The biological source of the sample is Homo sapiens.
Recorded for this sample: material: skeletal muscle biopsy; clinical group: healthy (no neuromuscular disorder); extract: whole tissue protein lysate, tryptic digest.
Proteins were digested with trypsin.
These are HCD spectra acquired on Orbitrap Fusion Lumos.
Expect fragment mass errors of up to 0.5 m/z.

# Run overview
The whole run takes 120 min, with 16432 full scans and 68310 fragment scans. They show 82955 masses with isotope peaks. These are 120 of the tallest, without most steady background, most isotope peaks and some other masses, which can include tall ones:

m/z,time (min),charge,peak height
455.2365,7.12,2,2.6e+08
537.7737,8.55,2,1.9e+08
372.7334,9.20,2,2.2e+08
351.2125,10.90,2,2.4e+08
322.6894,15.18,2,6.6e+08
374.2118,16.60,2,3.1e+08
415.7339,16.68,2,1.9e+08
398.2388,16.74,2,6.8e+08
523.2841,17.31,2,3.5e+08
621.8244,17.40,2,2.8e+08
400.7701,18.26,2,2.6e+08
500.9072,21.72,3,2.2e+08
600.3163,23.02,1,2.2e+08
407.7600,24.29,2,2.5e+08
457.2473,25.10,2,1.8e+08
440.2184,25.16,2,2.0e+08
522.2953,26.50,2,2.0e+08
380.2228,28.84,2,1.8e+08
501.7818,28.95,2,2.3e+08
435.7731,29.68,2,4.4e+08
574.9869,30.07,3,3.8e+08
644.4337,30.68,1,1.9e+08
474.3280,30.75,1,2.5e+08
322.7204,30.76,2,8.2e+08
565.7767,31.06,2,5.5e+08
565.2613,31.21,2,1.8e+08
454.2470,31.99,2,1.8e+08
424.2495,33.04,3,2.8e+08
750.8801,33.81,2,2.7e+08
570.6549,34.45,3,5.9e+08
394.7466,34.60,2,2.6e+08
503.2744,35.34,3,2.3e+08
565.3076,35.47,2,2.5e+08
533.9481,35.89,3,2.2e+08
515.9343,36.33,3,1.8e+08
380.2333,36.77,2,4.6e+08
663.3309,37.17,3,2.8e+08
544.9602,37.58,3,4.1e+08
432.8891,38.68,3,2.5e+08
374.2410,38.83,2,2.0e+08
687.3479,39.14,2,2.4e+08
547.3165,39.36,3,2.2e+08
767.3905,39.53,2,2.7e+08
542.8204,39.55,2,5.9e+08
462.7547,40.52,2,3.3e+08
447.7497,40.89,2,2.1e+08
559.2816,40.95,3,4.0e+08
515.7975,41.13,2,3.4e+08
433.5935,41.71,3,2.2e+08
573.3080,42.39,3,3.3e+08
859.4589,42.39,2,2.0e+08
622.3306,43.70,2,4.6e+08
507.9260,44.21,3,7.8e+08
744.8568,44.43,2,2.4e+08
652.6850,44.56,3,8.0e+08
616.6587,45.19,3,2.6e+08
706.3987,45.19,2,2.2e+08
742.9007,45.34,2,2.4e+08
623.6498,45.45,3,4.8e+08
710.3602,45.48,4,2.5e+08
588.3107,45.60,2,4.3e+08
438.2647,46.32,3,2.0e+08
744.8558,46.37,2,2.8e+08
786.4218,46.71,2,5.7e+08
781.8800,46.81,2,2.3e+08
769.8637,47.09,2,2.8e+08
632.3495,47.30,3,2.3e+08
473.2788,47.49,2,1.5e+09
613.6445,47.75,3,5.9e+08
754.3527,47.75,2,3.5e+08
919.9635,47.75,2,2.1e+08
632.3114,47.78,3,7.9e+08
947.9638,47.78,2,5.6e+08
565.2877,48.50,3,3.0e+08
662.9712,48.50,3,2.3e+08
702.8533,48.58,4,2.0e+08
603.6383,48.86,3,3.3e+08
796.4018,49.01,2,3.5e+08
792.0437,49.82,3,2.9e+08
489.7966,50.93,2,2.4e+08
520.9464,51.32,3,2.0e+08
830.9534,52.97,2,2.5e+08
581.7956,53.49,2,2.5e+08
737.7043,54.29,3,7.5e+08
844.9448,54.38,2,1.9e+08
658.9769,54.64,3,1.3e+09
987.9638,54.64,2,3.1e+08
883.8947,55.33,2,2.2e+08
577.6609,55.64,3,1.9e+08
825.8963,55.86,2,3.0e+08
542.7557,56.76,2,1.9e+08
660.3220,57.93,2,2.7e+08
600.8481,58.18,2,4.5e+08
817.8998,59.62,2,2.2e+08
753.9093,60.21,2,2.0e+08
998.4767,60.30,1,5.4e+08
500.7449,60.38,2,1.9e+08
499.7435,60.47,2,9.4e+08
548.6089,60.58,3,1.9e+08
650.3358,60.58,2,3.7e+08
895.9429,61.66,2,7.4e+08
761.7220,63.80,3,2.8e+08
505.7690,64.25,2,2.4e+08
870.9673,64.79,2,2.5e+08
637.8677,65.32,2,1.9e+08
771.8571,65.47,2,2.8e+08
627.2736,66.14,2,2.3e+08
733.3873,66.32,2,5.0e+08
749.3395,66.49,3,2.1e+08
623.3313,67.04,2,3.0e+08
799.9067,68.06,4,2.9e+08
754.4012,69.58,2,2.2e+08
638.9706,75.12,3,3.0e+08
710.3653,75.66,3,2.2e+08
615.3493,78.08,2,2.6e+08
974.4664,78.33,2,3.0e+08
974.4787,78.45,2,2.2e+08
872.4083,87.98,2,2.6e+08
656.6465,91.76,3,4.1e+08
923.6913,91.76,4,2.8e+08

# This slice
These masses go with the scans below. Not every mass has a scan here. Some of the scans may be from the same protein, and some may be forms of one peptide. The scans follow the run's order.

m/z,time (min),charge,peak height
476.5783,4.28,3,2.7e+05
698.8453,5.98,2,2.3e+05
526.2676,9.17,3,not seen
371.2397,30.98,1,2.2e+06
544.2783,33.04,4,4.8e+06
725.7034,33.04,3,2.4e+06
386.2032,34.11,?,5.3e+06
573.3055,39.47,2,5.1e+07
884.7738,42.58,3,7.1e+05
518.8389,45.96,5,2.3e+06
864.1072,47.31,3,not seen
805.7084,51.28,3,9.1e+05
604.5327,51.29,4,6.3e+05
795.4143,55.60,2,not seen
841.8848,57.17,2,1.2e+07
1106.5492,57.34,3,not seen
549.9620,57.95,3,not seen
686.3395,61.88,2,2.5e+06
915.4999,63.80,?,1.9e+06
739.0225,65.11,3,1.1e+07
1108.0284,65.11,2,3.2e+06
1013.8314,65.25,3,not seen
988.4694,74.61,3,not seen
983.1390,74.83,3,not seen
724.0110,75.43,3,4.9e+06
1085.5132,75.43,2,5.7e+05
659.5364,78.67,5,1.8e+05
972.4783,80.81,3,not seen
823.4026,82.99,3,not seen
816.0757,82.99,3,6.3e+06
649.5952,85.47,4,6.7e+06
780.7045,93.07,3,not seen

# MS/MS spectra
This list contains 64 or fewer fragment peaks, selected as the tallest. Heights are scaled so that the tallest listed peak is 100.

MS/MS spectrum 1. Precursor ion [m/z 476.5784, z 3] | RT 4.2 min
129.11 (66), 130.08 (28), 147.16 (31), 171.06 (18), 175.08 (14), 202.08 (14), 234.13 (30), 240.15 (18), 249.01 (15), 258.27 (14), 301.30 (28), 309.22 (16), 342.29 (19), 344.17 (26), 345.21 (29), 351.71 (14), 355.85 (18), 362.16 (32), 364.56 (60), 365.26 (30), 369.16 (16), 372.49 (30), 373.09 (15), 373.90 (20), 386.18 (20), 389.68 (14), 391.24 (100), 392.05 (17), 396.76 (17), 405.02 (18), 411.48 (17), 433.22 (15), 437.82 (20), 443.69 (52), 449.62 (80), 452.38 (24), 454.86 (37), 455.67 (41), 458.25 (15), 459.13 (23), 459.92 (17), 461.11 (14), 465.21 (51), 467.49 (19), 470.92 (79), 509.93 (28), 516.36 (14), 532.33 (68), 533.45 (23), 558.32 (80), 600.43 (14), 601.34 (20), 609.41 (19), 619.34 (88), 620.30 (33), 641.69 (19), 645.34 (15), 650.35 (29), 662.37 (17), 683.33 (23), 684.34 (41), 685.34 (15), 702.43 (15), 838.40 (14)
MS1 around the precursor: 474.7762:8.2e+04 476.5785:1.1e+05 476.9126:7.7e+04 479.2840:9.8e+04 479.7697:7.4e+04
Likeliest peptide: KKEFEM(+15.99)SGLQSK
Est. probability: 99%
Fragment annotation: {"y6": 619.34, "precursor-H2O^3": 470.92, "y5": 532.33, "y1-H2O or b2^2": 129.11, "y6 13C": 620.30, "y3": 362.16, "y1": 147.16, "y2": 234.13, "y3-NH3": 345.21, "y11^2": 650.35, "y3-H2O": 344.17, "y5 13C": 533.45, "b3": 386.18, "b2-NH3": 240.15, "b5": 662.37, "b3-NH3": 369.16, "y4-NH3": 458.25, "b5-NH3": 645.34}

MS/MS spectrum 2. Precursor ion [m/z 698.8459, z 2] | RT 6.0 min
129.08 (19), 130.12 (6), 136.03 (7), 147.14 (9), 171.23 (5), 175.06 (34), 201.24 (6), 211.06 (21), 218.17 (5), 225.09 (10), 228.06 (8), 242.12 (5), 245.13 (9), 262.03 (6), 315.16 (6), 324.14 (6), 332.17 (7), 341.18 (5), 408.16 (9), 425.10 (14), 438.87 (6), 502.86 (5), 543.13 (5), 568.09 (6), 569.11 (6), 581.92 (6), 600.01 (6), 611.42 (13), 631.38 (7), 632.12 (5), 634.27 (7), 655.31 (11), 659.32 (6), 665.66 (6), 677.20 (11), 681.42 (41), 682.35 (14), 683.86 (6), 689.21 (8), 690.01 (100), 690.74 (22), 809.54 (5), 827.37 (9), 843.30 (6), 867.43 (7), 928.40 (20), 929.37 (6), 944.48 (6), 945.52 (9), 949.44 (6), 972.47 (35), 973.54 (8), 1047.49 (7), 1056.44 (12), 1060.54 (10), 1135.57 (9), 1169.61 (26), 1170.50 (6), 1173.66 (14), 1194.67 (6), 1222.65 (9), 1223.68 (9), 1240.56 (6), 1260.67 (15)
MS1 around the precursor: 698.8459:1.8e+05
Likeliest peptide: ARLQTESGEYSR
Est. probability: 99%
Fragment annotation: {"precursor-H2O^2": 690.01, "b6-H2O": 681.42, "b9": 972.47, "y1": 175.06, "y10": 1169.61, "b2-NH3": 211.06, "y8": 928.40, "y3": 425.10, "y5": 611.42, "y9": 1056.44, "b10": 1135.57, "y2-NH3": 245.13, "b11": 1222.65, "y7": 827.37, "b11 13C": 1223.68, "y3-NH3": 408.16, "b9 13C": 973.54, "b2": 228.06, "imm(Y)": 136.03, "y2": 262.03, "a9": 944.48, "b3-NH3": 324.14, "a11": 1194.67, "y10 13C": 1170.50, "y8 13C": 929.37, "b8": 843.30}

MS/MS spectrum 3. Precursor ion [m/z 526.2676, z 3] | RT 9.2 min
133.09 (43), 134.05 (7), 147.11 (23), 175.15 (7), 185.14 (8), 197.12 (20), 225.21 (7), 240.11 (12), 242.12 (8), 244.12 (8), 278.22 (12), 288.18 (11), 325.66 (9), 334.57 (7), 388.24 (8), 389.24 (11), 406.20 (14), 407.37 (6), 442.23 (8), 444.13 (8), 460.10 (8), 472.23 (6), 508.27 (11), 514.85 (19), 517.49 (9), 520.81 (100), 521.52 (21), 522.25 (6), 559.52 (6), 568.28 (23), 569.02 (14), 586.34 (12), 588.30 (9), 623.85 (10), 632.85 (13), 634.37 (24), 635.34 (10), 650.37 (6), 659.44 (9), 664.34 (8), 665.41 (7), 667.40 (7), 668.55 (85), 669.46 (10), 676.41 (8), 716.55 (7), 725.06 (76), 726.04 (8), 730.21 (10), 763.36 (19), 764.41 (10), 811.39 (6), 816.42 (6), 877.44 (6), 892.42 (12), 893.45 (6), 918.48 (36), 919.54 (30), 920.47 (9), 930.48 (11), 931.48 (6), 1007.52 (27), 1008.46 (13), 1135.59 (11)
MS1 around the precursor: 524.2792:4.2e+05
Likeliest peptide: KIAEKDEEIDQMK
Est. probability: 99%
Fragment annotation: {"y11^2": 668.55, "y12^2": 725.06, "y8": 1007.52, "y5": 634.37, "y1": 147.11, "y9^2": 568.28, "y6": 763.36, "y3": 406.20, "y8 13C": 1008.46, "y10^2": 632.85, "y7": 892.42, "b10^2": 586.34, "y2": 278.22, "y9": 1135.59, "y3-NH3": 389.24, "y10-H2O^2": 623.85, "y6 13C": 764.41, "y5 13C": 635.34, "y11-H2O^2": 659.44, "b4": 442.23, "y3-H2O": 388.24, "b2": 242.12, "b6-H2O": 667.40, "b2-NH3": 225.21, "b8^2": 472.23, "y7 13C": 893.45, "b11^2": 650.37}

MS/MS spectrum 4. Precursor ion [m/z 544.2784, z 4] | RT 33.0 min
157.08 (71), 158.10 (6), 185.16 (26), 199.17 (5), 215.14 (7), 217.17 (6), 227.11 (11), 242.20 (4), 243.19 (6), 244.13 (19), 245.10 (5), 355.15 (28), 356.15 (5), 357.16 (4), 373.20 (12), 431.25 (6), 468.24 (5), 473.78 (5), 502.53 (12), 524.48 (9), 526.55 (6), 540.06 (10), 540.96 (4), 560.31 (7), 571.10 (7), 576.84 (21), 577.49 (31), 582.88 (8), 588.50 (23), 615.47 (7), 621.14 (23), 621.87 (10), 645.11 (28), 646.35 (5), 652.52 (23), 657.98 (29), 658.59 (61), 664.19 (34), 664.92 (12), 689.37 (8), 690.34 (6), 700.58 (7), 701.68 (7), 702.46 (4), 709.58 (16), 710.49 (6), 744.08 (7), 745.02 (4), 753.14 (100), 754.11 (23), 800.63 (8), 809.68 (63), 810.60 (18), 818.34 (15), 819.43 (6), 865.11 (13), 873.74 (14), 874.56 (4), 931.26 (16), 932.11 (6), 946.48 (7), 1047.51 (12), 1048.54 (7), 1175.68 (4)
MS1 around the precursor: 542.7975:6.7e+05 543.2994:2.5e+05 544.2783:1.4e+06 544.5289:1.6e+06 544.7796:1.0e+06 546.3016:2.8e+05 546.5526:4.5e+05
Likeliest peptide: ALEDQLSEIKTKEEEQQR
Est. probability: 99%
Fragment annotation: {"y12^2": 753.14, "a2 or y1-H2O": 157.08, "y13^2": 809.68, "y16^3": 664.19, "y10^2": 645.11, "b2": 185.16, "y15^3": 621.14, "y9^2": 588.50, "y11^2": 709.58, "y15^2": 931.26, "y6": 818.34, "y14^2": 873.74, "y8": 1047.51, "y12^3": 502.53, "y8^2": 524.48, "y14^3": 582.88, "y5": 689.37, "y13-H2O^2": 800.63, "y4": 560.31, "y7": 946.48, "y8 13C": 1048.54, "y6 13C": 819.43, "y3": 431.25, "y7^2": 473.78, "y9": 1175.68}

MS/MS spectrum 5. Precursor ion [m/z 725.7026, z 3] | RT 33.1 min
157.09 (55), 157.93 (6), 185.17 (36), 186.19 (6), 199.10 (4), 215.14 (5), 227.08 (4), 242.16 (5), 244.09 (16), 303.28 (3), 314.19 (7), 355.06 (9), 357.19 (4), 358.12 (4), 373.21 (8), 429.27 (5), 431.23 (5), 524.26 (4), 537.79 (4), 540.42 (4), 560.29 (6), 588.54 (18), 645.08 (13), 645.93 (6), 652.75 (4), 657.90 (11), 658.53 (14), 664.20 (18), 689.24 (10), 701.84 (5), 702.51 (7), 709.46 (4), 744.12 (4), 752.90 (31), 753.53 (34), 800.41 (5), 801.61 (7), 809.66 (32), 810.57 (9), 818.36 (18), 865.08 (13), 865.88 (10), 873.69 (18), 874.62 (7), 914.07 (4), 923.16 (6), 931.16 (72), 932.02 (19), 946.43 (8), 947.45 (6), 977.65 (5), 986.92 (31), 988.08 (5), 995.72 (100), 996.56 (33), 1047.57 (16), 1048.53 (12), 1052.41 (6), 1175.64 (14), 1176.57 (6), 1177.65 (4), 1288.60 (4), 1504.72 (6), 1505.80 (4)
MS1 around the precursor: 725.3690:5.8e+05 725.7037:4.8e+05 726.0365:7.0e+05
Likeliest peptide: ALEDQLSEIKTKEEEQQR with an M+1 precursor
Est. probability: 98%
Fragment annotation: {"y16^2": 995.72, "y15^2": 931.16, "y1-H2O or a2": 157.09, "b2": 185.17, "y13^2": 809.66, "y12^2": 752.90, "y14^2": 873.69, "y6": 818.36, "y9^2": 588.54, "y16^3": 664.20, "y8": 1047.57, "y9": 1175.64, "y10^2": 645.08, "y8 13C": 1048.53, "y5": 689.24, "y7": 946.43, "b3": 314.19, "y4": 560.29, "y12": 1504.72, "y9 13C": 1176.57, "y3": 431.23, "b4": 429.27, "y12 13C": 1505.80, "y11^2": 709.46, "y10": 1288.60, "y8^2": 524.26, "y2": 303.28}

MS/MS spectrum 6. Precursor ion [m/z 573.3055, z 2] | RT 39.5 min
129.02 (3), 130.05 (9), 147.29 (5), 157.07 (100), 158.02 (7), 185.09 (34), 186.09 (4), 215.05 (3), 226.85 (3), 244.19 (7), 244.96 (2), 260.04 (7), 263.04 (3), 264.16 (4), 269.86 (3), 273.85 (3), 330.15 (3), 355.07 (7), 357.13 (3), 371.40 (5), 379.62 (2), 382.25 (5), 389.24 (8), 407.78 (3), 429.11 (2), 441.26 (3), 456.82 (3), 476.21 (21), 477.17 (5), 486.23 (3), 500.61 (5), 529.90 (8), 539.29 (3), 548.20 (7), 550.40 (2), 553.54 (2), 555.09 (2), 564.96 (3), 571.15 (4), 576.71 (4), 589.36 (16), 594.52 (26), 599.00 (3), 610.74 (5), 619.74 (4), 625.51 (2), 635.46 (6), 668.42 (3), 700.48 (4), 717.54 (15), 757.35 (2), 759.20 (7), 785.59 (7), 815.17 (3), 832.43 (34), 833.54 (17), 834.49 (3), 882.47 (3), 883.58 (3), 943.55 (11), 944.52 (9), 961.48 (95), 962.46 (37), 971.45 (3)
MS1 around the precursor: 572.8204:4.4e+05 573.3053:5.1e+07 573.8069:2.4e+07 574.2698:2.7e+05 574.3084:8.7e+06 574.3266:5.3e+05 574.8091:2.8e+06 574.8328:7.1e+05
Likeliest peptide: ALEDQLSEIK
Est. probability: 99%
Fragment annotation: {"a2": 157.07, "y8": 961.48, "y8 13C": 962.46, "y7": 832.43, "b2": 185.09, "y4": 476.21, "y7 13C": 833.54, "y5": 589.36, "y6": 717.54, "y8-H2O": 943.55, "y1-NH3": 130.05, "y3": 389.24, "y4 13C": 477.17, "y6-NH3": 700.48, "b5-H2O": 539.29, "b4": 429.11, "b7": 757.35}

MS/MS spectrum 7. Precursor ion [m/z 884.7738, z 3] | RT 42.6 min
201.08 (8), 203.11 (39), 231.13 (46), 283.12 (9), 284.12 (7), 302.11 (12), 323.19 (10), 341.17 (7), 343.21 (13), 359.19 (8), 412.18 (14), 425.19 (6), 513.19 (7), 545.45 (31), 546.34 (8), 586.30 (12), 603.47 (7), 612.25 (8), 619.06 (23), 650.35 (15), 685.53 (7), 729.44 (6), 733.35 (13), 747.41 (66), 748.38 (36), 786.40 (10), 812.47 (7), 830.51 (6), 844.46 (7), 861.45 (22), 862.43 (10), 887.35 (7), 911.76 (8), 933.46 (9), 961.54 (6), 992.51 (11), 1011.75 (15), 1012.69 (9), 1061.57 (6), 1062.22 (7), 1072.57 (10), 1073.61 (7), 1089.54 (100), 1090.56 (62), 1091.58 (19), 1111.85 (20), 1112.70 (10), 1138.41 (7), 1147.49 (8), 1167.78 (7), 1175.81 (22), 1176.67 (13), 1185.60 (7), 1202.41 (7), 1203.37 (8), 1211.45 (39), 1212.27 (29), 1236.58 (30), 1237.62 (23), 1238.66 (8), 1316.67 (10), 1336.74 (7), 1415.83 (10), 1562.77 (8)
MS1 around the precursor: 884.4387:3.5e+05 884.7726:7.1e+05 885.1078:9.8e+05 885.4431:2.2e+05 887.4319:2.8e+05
Likeliest peptide: TEAGATVTVKDDQVFPMNPPKYDK with an M+1 precursor
Est. probability: 85%
Fragment annotation: {"y9": 1089.54, "y6": 747.41, "y9 13C": 1090.56, "b2": 231.13, "a2": 203.11, "y22^2": 1211.45, "y6 13C": 748.38, "y9^2": 545.45, "y10": 1236.58, "y10 13C": 1237.62, "y10^2": 619.06, "y7": 861.45, "y21^2": 1175.81, "y19^2": 1111.85, "y5": 650.35, "y17^2": 1011.75, "b5-H2O": 412.18, "b3": 302.11, "y8": 992.51, "b13": 1316.67, "b14": 1415.83, "y9-NH3": 1072.57, "y7 13C": 862.43, "b7-H2O": 612.25, "b4": 359.19, "y15^2": 911.76, "b15": 1562.77, "y7-NH3": 844.46, "b4-H2O": 341.17, "b6-H2O": 513.19, "b9-H2O": 812.47, "y3": 425.19, "y6-H2O": 729.44}

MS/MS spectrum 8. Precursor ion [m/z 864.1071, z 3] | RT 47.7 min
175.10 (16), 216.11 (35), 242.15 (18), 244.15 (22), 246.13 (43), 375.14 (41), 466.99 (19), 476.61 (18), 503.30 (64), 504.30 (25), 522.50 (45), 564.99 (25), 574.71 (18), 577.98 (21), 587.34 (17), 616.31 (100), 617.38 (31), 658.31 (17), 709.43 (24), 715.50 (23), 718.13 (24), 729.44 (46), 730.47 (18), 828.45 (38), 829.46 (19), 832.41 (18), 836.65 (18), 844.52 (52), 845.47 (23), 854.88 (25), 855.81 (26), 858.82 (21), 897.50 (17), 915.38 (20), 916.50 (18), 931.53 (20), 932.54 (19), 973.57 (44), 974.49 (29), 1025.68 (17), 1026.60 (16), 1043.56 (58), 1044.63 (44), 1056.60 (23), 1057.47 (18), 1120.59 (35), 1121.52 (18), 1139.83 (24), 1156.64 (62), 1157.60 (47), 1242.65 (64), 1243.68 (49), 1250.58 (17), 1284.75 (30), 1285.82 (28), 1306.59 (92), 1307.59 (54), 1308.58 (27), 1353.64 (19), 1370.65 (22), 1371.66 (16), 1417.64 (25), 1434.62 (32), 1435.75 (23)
Likeliest peptide: KKLETDISQIQGEM(+15.99)EDIIQEAR
Est. probability: 99%
Fragment annotation: {"y5": 616.31, "y11": 1306.59, "y4": 503.30, "b10": 1156.64, "b9": 1043.56, "y11 13C": 1307.59, "y7": 844.52, "b10 13C": 1157.60, "y6": 729.44, "b9^2": 522.50, "y8": 973.57, "y2": 246.13, "y3": 375.14, "b7": 828.45, "y9": 1120.59, "y12": 1434.62, "y5 13C": 617.38, "b11": 1284.75, "y8 13C": 974.49, "b11 13C": 1285.82, "y12-NH3": 1417.64, "y4 13C": 504.30, "y12^2": 718.13, "y7 13C": 845.47, "b6": 715.50, "y12 13C": 1435.75, "b8": 915.38, "b16^2": 931.53, "b7 13C": 829.46, "y9 13C": 1121.52, "y6 13C": 730.47, "b8-H2O": 897.50, "y1": 175.10}

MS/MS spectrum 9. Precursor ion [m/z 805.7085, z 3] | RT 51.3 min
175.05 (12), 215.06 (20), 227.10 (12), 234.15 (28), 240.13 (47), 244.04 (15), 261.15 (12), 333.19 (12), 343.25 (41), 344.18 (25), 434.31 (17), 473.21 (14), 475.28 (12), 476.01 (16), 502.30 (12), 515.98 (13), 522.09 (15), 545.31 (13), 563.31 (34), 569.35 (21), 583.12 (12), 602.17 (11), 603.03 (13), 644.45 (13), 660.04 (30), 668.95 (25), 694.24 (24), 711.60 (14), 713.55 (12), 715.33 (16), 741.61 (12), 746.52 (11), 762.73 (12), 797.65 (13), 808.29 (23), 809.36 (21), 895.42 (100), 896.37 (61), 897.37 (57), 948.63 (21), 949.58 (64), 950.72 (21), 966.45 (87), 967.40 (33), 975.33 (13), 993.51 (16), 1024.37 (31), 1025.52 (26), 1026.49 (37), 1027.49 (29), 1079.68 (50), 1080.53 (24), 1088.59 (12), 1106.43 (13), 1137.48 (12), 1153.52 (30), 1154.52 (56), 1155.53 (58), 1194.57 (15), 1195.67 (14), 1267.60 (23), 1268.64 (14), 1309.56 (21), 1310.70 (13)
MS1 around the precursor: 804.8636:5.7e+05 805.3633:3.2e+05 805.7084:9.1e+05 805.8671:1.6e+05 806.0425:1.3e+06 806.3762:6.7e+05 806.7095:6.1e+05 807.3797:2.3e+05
Likeliest peptide: EKSEMKMEIDDLASNMETVSK
Est. probability: 99%
Fragment annotation: {"y8": 895.42, "y9": 966.45, "y8 13C": 896.37, "y19^2": 1079.68, "b2-H2O": 240.13, "y5": 563.31, "y9 13C": 967.40, "y2": 234.15, "b11^2": 668.95, "y6": 694.24, "y7": 808.29, "y12": 1309.56, "y4": 434.31, "b6-H2O": 715.33, "b8": 993.51, "y11": 1194.57, "y11 13C": 1195.67, "y12 13C": 1310.70, "b8-H2O": 975.33, "b9": 1106.43, "y5-H2O": 545.31, "y3": 333.19, "b9-H2O": 1088.59, "y20^3": 762.73}

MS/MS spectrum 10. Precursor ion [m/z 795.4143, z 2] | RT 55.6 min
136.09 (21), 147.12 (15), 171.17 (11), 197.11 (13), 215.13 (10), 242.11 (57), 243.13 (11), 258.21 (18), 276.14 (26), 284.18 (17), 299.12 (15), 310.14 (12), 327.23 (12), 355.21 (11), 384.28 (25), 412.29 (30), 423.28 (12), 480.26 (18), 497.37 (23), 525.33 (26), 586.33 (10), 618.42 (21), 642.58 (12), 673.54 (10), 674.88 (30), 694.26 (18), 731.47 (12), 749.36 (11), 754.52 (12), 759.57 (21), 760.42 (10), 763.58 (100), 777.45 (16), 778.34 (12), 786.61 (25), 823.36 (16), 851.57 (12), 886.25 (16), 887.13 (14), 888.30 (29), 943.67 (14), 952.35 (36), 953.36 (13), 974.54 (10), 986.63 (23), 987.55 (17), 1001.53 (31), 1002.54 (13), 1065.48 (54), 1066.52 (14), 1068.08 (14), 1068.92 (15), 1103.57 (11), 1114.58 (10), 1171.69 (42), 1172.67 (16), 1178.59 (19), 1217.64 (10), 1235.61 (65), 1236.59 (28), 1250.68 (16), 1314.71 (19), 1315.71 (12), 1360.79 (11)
Likeliest peptide: AGLLGLLEEM(+15.99)RDEK
Est. probability: 99%
Fragment annotation: {"y10": 1235.61, "b3": 242.11, "y8": 1065.48, "a11": 1171.69, "y7": 952.35, "y11^2": 674.88, "b5": 412.29, "y10 13C": 1236.59, "y2": 276.14, "b6": 525.33, "precursor-H2O^2": 786.61, "a5": 384.28, "a6": 497.37, "y10^2": 618.42, "b12": 1314.71, "y9": 1178.59, "y5": 694.26, "y6": 823.36, "y1": 147.12, "y8 13C": 1066.52, "y7 13C": 953.36, "b12 13C": 1315.71, "y12^2": 731.47, "a4": 327.23, "b4": 355.21, "b8-H2O": 749.36}

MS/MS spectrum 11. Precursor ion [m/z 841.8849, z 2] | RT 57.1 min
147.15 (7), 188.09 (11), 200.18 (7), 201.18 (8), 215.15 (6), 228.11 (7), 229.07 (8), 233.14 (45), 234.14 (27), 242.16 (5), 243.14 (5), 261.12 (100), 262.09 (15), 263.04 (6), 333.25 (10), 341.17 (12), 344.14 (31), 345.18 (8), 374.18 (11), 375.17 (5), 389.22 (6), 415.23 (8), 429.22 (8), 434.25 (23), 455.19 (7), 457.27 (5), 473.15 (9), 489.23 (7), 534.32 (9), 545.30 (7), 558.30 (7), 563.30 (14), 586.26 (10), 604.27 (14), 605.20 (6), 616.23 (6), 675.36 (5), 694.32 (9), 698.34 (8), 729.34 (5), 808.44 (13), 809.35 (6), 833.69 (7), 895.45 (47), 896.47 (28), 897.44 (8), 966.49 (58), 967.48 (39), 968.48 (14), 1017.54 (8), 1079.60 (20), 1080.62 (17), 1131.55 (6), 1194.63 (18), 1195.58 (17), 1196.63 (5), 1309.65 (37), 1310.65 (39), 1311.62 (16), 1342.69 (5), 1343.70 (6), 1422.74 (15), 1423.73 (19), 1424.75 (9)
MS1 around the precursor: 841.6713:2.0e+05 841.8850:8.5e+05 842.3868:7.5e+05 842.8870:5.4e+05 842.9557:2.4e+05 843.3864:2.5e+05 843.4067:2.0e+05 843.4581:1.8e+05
Compared with scan 9, this peptide measures about 732.35 Da lighter. Recurring here: that scan's y4, y5, y6, y7, y8, y9, y11 and y12. Shifted by that mass: that scan's b8 to 261.12 (b2 here), b9 to 374.18 (b3 here).
Likeliest peptide: MEIDDLASNMETVSK
Est. probability: 99%
Fragment annotation: {"b2": 261.12, "y9": 966.49, "y8": 895.45, "a2": 233.14, "y9 13C": 967.48, "y12": 1309.65, "y8 13C": 896.47, "y2": 234.14, "y4": 434.25, "y10": 1079.60, "y11": 1194.63, "y10 13C": 1080.62, "y13": 1422.74, "b5": 604.27, "y5": 563.30, "y7": 808.44, "b3": 374.18, "b5-H2O": 586.26, "y3": 333.25, "y6": 694.32, "b4": 489.23, "y5-H2O": 545.30, "y1": 147.15, "y7 13C": 809.35, "b5 13C": 605.20, "b2-H2O": 243.14}

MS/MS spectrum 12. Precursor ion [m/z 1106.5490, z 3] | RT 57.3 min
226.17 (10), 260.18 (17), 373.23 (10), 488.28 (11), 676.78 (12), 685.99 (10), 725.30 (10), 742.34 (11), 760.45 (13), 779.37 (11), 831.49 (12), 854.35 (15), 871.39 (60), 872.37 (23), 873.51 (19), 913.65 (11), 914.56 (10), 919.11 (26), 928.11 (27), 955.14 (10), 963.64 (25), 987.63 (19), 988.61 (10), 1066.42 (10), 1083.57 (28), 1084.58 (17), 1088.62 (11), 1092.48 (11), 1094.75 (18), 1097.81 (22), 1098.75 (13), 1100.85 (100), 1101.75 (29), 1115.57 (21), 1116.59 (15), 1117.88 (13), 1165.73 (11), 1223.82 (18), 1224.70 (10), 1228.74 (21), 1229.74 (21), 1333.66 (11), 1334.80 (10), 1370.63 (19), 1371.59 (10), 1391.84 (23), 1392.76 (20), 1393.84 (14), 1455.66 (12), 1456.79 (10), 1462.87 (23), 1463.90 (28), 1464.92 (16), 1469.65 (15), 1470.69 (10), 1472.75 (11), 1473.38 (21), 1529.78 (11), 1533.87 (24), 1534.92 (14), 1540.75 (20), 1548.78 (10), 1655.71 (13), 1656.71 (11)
Likeliest peptide: QREEQAEPDGTEVADKAAYLQNLNSADLLK with an M+1 precursor
Est. probability: 90%
Fragment annotation: {"b7": 871.39, "b9": 1083.57, "b27-H2O^2": 1463.90, "b17^2": 928.11, "b17-H2O^2": 919.11, "b18^2": 963.64, "y14": 1533.87, "y13": 1462.87, "b7 13C": 872.37, "y12": 1391.84, "y11": 1228.74, "y10": 1115.57, "y11 13C": 1229.74, "b14": 1540.75, "y12 13C": 1392.76, "y9": 987.63, "y8": 873.51, "b12": 1370.63, "y23^2": 1223.82, "y2": 260.18, "b9 13C": 1084.58, "y10 13C": 1116.59, "b13": 1469.65, "y14 13C": 1534.92, "y7": 760.45, "y21^2": 1117.88, "b15": 1655.71, "y15^2": 831.49, "y4": 488.28, "b21^2": 1165.73, "b27^2": 1472.75, "b15 13C": 1656.71, "b6": 742.34, "y3": 373.23, "y9 13C": 988.61, "b12 13C": 1371.59, "b12^2": 685.99, "b13 13C": 1470.69}

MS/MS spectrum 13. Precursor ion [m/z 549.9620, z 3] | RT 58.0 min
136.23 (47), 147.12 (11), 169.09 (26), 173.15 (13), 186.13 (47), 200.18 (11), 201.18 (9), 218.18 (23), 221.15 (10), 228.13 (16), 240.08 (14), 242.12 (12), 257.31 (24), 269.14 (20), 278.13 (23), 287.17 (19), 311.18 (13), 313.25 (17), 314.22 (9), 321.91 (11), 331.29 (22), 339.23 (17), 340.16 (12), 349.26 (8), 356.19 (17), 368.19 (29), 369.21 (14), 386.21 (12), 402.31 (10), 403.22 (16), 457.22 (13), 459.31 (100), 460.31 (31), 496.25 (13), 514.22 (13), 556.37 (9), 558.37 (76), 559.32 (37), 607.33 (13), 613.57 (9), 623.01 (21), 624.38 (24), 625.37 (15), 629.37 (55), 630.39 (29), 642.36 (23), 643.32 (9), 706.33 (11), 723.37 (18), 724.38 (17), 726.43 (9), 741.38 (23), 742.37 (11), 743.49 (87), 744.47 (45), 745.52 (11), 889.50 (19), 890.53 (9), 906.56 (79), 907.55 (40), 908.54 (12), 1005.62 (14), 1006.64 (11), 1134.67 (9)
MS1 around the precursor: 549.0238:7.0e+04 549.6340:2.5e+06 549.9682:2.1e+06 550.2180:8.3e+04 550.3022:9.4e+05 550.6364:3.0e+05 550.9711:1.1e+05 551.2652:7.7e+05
Likeliest peptide: GQTVQQVYN(+0.98)AVGALAK
Est. probability: 90%
Fragment annotation: {"y5": 459.31, "y6": 558.37, "y7": 629.37, "b2": 186.13, "imm(Y)": 136.23, "y6 13C": 559.32, "y5 13C": 460.31, "b4-H2O": 368.19, "y7 13C": 630.39, "b2-NH3": 169.09, "b7": 741.38, "y2": 218.18, "b6": 642.36, "y3": 331.29, "b3-H2O": 269.14, "b3": 287.17, "b7-H2O": 723.37, "y3-H2O": 313.25, "b5-H2O": 496.25, "b5": 514.22, "b4": 386.21, "y2-H2O": 200.18, "b7 13C": 742.37, "y1": 147.12, "y4": 402.31, "y11": 1134.67, "b6 13C": 643.32}

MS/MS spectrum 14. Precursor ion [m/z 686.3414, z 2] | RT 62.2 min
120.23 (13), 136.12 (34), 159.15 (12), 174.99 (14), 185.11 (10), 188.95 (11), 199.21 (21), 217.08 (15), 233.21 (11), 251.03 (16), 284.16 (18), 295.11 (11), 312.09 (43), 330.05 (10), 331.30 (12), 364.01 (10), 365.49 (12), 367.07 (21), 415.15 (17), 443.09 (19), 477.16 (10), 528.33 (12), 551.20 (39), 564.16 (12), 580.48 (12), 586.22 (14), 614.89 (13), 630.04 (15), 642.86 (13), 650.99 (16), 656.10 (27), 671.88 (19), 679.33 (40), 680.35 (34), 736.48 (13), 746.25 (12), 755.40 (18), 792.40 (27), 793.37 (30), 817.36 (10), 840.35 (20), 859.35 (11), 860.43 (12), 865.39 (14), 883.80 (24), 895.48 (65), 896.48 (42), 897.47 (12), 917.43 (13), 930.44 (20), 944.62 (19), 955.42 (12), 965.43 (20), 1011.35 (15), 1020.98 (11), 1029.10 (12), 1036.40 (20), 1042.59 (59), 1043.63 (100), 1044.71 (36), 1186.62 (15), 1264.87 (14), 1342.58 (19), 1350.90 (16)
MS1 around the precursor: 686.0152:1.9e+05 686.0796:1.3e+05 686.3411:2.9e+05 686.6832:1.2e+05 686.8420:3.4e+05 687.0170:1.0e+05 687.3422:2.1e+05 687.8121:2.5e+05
Likeliest peptide: ESIFCIQYNVR
Est. probability: 90%
Fragment annotation: {"y7": 895.48, "y8": 1042.59, "b3-H2O": 312.09, "y7 13C": 896.48, "y5": 679.33, "y4": 551.20, "imm(Y)": 136.12, "y6": 792.40, "b2-H2O": 199.21, "b2": 217.08, "y1": 174.99, "imm(F)": 120.23, "a2": 188.95, "b3": 330.05, "b4": 477.16}

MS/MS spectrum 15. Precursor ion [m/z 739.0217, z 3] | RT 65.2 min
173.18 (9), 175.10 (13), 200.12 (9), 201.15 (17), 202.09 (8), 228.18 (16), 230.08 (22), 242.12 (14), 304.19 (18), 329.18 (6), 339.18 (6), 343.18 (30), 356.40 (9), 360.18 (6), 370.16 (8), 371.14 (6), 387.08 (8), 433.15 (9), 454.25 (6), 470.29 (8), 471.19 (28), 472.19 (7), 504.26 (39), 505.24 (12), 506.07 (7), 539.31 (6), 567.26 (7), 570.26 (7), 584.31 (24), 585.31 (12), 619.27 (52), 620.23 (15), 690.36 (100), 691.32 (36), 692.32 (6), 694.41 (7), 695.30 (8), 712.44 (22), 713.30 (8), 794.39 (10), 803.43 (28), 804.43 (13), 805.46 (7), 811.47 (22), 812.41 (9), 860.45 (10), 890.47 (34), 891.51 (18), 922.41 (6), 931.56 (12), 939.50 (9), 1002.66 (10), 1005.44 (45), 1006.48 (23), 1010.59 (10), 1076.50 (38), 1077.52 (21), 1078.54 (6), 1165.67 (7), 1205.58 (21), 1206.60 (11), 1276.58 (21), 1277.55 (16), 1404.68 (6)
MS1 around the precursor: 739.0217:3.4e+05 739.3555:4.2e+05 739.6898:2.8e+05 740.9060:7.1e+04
Likeliest peptide: NDLQLQVQAEADSLADAEER
Est. probability: 99%
Fragment annotation: {"y6": 690.36, "y5": 619.27, "y9": 1005.44, "y4": 504.26, "y10": 1076.50, "y6 13C": 691.32, "y8": 890.47, "b3": 343.18, "y7": 803.43, "b4": 471.19, "b5": 584.31, "y9 13C": 1006.48, "b6": 712.44, "b7": 811.47, "b2": 230.08, "y10 13C": 1077.52, "y12": 1276.58, "y11": 1205.58, "y2": 304.19, "y8 13C": 891.51, "y12 13C": 1277.55, "y5 13C": 620.23, "y1": 175.10, "y7 13C": 804.43, "y4 13C": 505.24, "b5 13C": 585.31, "y11 13C": 1206.60, "b9": 1010.59, "b7-NH3": 794.39, "y3": 433.15, "b8": 939.50, "b7 13C": 812.41, "b8^2": 470.29, "b6 13C": 713.30, "b6-NH3": 695.30, "b4 13C": 472.19, "b10^2": 570.26, "b5-NH3": 567.26, "b8-NH3": 922.41, "b4-NH3": 454.25, "y13": 1404.68}

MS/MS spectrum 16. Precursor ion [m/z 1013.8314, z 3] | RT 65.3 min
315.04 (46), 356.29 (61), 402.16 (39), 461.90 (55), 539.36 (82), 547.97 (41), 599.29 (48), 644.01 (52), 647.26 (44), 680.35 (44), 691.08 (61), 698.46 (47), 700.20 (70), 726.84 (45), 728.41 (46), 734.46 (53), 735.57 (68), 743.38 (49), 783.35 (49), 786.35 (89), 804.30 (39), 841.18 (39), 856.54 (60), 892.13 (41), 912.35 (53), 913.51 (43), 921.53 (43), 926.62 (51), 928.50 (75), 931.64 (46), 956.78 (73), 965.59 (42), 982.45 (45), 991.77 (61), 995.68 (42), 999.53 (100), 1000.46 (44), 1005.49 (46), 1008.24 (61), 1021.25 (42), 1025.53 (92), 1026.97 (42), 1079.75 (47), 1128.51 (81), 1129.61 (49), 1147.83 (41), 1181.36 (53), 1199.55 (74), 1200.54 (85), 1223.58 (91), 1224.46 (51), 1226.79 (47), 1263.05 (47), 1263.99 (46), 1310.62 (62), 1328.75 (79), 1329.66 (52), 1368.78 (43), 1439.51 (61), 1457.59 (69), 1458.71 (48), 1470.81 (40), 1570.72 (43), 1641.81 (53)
Likeliest peptide: KQVEQEKSELQAALEEAEASLEHEEGK
Est. probability: 99%
Fragment annotation: {"y9": 999.53, "y14^2": 786.35, "y10": 1128.51, "y12": 1328.75, "y8": 928.50, "y11 or b10": 1199.55, "b17^2": 956.78, "y13": 1457.59, "b13^2": 735.57, "b3": 356.29, "b15^2": 856.54, "y15": 1641.81, "y12 13C": 1329.66, "y10 13C": 1129.61, "y5": 599.29, "y13 13C": 1458.71, "y6": 728.41, "y9 13C": 1000.46, "y14": 1570.72, "b18^2": 1021.25, "y7": 841.18}

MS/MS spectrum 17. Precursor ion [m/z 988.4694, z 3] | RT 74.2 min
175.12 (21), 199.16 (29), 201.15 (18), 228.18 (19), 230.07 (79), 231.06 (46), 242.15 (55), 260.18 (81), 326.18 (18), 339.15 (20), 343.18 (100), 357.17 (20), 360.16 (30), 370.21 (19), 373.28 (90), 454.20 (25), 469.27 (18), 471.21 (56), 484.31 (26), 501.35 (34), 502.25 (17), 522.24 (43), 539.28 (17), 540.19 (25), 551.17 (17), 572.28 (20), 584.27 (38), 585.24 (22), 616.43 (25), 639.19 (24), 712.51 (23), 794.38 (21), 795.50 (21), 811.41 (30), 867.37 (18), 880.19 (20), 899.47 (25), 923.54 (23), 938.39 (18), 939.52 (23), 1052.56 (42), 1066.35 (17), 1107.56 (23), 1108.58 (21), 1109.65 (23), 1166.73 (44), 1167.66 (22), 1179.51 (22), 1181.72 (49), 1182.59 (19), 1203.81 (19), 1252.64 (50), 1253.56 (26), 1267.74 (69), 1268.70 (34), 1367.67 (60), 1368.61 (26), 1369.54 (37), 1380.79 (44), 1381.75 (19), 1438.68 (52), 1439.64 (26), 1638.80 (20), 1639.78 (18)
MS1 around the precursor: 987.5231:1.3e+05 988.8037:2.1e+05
Likeliest peptide: NDLQLQVQAEADSLADAEERC[+47.9847]DQLIK
Est. probability: 40%
Fragment annotation: {"b3": 343.18, "y3": 373.28, "y2": 260.18, "b2": 230.07, "y11": 1367.67, "b4": 471.21, "y2-H2O": 242.15, "y12": 1438.68, "y10": 1252.64, "y9 or y21-H2O^2": 1181.72, "y8": 1052.56, "b5": 584.27, "y4": 501.35, "b7": 811.41, "y11 13C": 1368.61, "y12 13C": 1439.64, "y10 13C": 1253.56, "y4-NH3": 484.31, "y5": 616.43, "b4-NH3": 454.20, "y7": 923.54, "b6 or y19-H2O^3": 712.51, "b8": 939.52, "b7-NH3 or y21^3": 794.38, "y14": 1638.80, "b3-NH3": 326.18, "y14 13C": 1639.78}

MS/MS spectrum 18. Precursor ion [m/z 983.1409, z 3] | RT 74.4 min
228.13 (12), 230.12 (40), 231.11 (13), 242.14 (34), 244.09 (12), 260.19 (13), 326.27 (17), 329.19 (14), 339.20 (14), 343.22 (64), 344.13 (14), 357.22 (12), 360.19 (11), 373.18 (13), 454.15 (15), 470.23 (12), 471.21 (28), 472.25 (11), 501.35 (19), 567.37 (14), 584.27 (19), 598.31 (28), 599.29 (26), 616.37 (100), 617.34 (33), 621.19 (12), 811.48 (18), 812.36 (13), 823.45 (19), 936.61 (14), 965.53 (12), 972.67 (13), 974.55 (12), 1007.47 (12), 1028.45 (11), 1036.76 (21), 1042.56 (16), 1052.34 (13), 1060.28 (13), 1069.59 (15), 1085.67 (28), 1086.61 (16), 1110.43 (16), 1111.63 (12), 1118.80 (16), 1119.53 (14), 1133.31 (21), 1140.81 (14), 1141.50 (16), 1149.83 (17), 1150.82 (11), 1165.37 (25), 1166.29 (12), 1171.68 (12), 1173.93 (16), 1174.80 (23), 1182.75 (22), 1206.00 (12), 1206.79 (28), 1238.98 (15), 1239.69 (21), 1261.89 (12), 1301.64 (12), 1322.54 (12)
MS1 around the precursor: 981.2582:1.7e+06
Likeliest peptide: unidentified

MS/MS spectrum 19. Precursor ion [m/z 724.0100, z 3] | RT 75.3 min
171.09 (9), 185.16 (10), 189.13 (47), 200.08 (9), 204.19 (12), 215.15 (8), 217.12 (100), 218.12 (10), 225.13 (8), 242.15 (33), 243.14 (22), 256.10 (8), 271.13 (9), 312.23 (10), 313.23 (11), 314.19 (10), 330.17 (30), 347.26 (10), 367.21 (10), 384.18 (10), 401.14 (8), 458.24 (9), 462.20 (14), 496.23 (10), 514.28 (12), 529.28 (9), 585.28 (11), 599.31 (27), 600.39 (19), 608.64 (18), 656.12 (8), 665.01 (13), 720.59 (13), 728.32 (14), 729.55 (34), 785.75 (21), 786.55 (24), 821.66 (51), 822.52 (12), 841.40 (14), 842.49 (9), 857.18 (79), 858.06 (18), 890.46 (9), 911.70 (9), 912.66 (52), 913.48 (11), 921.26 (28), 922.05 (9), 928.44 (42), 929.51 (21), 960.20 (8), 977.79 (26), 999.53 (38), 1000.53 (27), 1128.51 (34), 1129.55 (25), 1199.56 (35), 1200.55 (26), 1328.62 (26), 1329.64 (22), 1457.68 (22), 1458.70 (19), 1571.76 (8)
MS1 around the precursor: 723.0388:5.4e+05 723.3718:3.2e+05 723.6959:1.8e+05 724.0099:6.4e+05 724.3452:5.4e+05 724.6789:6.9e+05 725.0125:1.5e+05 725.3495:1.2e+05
Compared with scan 16, the neutral mass is about 869.46 Da lighter. The peaks in common include that scan's y5, y6, y7, y8, y9, y10, y12 and y13.
Likeliest peptide: SELQAALEEAEASLEHEEGK
Est. probability: 99%
Fragment annotation: {"b2": 217.12, "y16^2": 857.18, "y15^2": 821.66, "a2": 189.13, "y8": 928.44, "y9": 999.53, "y11": 1199.56, "y10": 1128.51, "y13^2": 729.55, "b3": 330.17, "y17^2": 921.26, "y9 13C": 1000.53, "y5": 599.31, "y12": 1328.62, "y18^2": 977.79, "y11 13C": 1200.55, "y10 13C": 1129.55, "b15^2": 786.55, "y13": 1457.68, "y8 13C": 929.51, "y14^2": 785.75, "y13 13C": 1458.70, "y6": 728.32, "y4": 462.20, "y7": 841.40, "y12^2": 665.01, "y2": 204.19, "b3-H2O": 312.23, "b4": 458.24, "b5": 529.28, "b15": 1571.76}

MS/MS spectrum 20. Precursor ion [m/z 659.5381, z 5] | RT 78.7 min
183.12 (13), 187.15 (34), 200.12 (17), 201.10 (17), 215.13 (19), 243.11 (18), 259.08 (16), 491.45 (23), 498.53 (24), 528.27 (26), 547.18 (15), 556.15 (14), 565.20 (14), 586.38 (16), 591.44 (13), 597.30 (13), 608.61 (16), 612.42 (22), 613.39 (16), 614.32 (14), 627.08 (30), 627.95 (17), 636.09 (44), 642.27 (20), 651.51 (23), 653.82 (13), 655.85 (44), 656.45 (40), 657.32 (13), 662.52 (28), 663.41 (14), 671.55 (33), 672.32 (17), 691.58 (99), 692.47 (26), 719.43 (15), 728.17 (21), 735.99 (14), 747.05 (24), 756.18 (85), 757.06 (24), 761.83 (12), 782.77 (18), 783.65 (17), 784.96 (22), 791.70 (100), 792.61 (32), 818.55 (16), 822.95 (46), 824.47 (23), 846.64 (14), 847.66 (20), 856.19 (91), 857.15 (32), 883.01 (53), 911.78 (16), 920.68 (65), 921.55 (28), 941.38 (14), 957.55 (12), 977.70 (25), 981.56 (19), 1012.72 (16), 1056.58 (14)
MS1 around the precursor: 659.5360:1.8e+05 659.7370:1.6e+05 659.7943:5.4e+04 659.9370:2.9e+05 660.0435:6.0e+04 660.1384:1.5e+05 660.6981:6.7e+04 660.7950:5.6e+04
Likeliest peptide: QVEQEKSELQAALEEAEASLEHEEGKILR
Est. probability: 99%
Fragment annotation: {"y14^2": 791.70, "y12^2": 691.58, "y15^2": 856.19, "y13^2": 756.18, "y16^2": 920.68, "b11^2": 636.09, "b12^2": 671.55, "y8^2": 491.45, "y10^2": 612.42, "b13^2": 728.17, "y8": 981.56, "a2": 200.12, "y18^2": 1012.72, "y5": 586.38, "b8-NH3": 941.38, "b5-NH3": 597.30}

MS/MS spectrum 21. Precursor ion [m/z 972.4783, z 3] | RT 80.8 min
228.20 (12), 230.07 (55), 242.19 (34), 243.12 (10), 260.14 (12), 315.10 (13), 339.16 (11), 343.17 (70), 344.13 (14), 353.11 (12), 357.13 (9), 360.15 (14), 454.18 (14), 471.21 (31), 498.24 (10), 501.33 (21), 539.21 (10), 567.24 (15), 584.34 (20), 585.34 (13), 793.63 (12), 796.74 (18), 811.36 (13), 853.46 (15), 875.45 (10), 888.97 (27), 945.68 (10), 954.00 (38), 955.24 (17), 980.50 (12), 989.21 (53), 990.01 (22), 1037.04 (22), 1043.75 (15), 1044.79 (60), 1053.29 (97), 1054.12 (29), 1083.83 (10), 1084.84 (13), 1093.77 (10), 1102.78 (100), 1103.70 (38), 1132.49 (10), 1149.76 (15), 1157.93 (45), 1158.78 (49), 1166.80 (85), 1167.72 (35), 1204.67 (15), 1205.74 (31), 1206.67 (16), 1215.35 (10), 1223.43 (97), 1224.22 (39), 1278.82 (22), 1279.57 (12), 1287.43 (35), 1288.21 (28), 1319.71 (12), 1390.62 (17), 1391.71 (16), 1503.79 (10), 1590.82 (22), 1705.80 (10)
Against scan 15, the neutral mass is about 700.37 Da heavier. The peaks in common include scan 15's b2, b3, b4, b5 and b7. Shifted by that mass: that scan's y1 to 875.45 (y7 here), y4 to 1204.67 (y10 here), y5 to 1319.71 (y11 here), y6 to 1390.62 (y12 here), y7 to 1503.79 (y13 here).
Likeliest peptide: NDLQLQVQAEADSLADAEERCDQLIK
Est. probability: 90%
Fragment annotation: {"y20^2": 1102.78, "y19^2": 1053.29, "y22^2": 1223.43, "y21^2": 1166.80, "b3": 343.17, "b2": 230.07, "y18^2": 989.21, "y23^2": 1287.43, "y2-H2O": 242.19, "b4": 471.21, "y16^2": 888.97, "y14": 1590.82, "y4": 501.33, "b5": 584.34, "y12": 1390.62, "y12 13C": 1391.71, "y10": 1204.67, "b5-NH3 or y9^2": 567.24, "y15^2": 853.46, "b4-NH3": 454.18, "y6^2": 360.15, "b7": 811.36, "a3": 315.10, "y11": 1319.71, "y2": 260.14, "y7": 875.45, "y15": 1705.80, "y20-H2O^2": 1093.77, "y13": 1503.79}

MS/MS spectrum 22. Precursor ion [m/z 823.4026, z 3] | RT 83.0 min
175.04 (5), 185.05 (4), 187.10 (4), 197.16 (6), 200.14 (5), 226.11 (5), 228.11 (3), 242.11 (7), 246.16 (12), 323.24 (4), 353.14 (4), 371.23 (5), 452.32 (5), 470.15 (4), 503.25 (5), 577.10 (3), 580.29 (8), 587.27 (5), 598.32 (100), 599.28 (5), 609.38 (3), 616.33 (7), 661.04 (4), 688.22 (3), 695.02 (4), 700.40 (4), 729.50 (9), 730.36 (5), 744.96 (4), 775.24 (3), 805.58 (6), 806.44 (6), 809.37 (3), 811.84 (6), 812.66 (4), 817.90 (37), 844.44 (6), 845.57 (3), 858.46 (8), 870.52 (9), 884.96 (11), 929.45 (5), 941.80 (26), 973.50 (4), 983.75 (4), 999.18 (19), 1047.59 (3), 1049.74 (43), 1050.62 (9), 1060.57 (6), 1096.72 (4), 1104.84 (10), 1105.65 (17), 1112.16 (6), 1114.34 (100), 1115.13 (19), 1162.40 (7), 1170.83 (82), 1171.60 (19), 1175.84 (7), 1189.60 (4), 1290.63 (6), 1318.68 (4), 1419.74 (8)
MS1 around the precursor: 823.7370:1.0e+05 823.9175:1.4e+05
Likeliest peptide: unknown

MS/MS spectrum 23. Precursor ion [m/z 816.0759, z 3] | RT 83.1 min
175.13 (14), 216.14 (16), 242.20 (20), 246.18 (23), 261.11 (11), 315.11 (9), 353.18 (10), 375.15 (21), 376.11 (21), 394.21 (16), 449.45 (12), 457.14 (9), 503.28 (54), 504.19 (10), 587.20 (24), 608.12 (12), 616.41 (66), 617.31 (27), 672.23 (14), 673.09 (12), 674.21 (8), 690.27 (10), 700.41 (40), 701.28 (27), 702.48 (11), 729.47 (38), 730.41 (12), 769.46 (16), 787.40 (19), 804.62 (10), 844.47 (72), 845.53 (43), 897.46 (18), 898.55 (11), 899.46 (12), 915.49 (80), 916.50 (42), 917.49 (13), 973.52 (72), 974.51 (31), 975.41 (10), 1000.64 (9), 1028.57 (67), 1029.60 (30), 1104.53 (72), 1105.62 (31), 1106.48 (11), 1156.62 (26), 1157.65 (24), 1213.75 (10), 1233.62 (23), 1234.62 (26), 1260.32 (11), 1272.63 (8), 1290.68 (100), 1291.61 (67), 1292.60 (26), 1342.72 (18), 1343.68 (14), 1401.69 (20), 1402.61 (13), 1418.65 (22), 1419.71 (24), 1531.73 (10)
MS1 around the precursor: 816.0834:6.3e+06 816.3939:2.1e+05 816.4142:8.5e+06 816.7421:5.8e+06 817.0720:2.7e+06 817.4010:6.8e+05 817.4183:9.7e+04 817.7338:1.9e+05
Relative to scan 8, this peptide measures about 144.09 Da lighter. The peaks in common include that scan's y1, y2, y3, y4, y5, y6, y7 and y8. Shifted by that mass: that scan's y12 to 1290.68 (y11 here).
Likeliest peptide: KLETDISQIQGEMEDIIQEAR
Est. probability: 99%
Fragment annotation: {"y11": 1290.68, "b8": 915.49, "y7": 844.47, "y8": 973.52, "y9": 1104.53, "b9": 1028.57, "y11 13C": 1291.61, "y5": 616.41, "y4": 503.28, "y7 13C": 845.53, "b8 13C": 916.50, "b6": 700.41, "y6": 729.47, "y8 13C": 974.51, "y9 13C": 1105.62, "b9 13C": 1029.60, "b10": 1156.62, "b5": 587.20, "y12 13C": 1419.71, "y10": 1233.62, "y2": 246.18, "y12": 1418.65, "y3": 375.15, "b2": 242.20, "y12-NH3": 1401.69, "b7": 787.40, "b12": 1342.72, "b8-H2O": 897.46, "b7^2": 394.21, "b7-H2O": 769.46, "b12^2": 672.23, "b12 13C": 1343.68, "y1": 175.13, "y12-NH3 13C": 1402.61, "y6 13C": 730.41, "b8-H2O 13C": 898.55, "y4 13C": 504.19, "b11": 1213.75, "y13": 1531.73, "b3-H2O": 353.18, "a9": 1000.64, "y11-H2O": 1272.63}

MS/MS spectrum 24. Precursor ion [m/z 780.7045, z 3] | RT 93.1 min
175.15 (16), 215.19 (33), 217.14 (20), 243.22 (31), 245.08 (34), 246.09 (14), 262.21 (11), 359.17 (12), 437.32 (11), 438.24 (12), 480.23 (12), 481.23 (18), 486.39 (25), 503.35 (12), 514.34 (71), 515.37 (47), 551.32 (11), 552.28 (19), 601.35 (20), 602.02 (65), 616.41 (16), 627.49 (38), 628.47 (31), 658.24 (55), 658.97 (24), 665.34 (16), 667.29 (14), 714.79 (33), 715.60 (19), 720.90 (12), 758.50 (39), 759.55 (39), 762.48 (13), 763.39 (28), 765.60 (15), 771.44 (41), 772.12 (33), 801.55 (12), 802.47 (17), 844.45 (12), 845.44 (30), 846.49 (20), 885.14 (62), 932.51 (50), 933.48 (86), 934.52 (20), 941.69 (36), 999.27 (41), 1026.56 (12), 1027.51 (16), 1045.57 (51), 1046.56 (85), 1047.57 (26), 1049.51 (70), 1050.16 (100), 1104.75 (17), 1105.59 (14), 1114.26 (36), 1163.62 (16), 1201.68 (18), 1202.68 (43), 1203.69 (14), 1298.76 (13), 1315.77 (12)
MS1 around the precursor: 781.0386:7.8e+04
Relative to scan 23, the neutral mass is about 106.11 Da lighter. The peaks in common include that scan's y1, y4, y5 and y7.
Likeliest peptide: LETDISQIQGEMEDIIQEAR with a sodium ion in place of a proton (+21.982 Da); the site is not settled
Est. probability: 90%
Fragment annotation: {"y18^2": 1049.51, "y15^2": 885.14, "y17^2": 999.27, "y16^2": 941.69, "y19^2": 1114.26, "a2": 215.19, "b2": 243.22, "y1": 175.15, "y5": 616.41, "y7": 844.45, "y4": 503.35, "y12^2": 720.90}

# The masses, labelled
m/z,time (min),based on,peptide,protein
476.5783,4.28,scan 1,KKEFEM(+15.99)SGLQSK,MYH1
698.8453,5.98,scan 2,ARLQTESGEYSR,MYH1
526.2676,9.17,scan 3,KIAEKDEEIDQMK,MYH1
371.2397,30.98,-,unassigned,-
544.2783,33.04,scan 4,ALEDQLSEIKTKEEEQQR,MYH1
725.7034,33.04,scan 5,ALEDQLSEIKTKEEEQQR with an M+1 precursor,MYH1
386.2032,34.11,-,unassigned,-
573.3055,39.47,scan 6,ALEDQLSEIK,MYH1
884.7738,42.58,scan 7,TEAGATVTVKDDQVFPMNPPKYDK with an M+1 precursor,MYH1
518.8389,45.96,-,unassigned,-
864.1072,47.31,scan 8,KKLETDISQIQGEM(+15.99)EDIIQEAR,MYH1
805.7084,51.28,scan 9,EKSEMKMEIDDLASNMETVSK,MYH1
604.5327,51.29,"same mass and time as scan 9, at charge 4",EKSEMKMEIDDLASNMETVSK,MYH1
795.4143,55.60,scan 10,AGLLGLLEEM(+15.99)RDEK,MYH1 (or a close relative)
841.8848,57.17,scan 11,MEIDDLASNMETVSK,MYH1
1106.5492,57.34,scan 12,QREEQAEPDGTEVADKAAYLQNLNSADLLK with an M+1 precursor,MYH1
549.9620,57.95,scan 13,GQTVQQVYN(+0.98)AVGALAK,MYH1 (or a close relative)
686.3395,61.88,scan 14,ESIFCIQYNVR,MYH1
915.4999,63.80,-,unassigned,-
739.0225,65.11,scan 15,NDLQLQVQAEADSLADAEER,MYH1
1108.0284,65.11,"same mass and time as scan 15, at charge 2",NDLQLQVQAEADSLADAEER,MYH1
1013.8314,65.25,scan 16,KQVEQEKSELQAALEEAEASLEHEEGK,MYH1
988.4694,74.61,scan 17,NDLQLQVQAEADSLADAEERC[+47.9847]DQLIK (only a guess),"MYH1, if the peptide is right"
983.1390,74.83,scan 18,unassigned,-
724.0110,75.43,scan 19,SELQAALEEAEASLEHEEGK,MYH1
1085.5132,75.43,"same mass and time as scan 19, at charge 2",SELQAALEEAEASLEHEEGK,MYH1
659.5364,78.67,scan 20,QVEQEKSELQAALEEAEASLEHEEGKILR,MYH1
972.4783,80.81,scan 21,NDLQLQVQAEADSLADAEERCDQLIK,MYH1
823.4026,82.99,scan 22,unassigned,-
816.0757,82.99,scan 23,KLETDISQIQGEMEDIIQEAR,MYH1
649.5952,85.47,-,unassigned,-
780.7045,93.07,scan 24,"LETDISQIQGEMEDIIQEAR, carrying a sodium ion in place of a proton (+21.982 Da) at an undetermined site",MYH1

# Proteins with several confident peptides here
- Scans 1, 2, 3, 4, 5, 6, 7, 8, 9, 10, 11, 12, 13, 14, 15, 16, 19, 20, 21, 23 and 24: 20 peptides of Myosin-1 (MYH1, P12882). These scans cover residues 64-87, 371-400, 417-432, 771-784, 813-823, 889-914, 1086-1097, 1224-1244, 1255-1272, 1282-1293, 1535-1564, 1579-1591 and 1732-1753 of its 1939 residues. 2 of the peptides could also come from a close relative. Scan 17 may belong here too.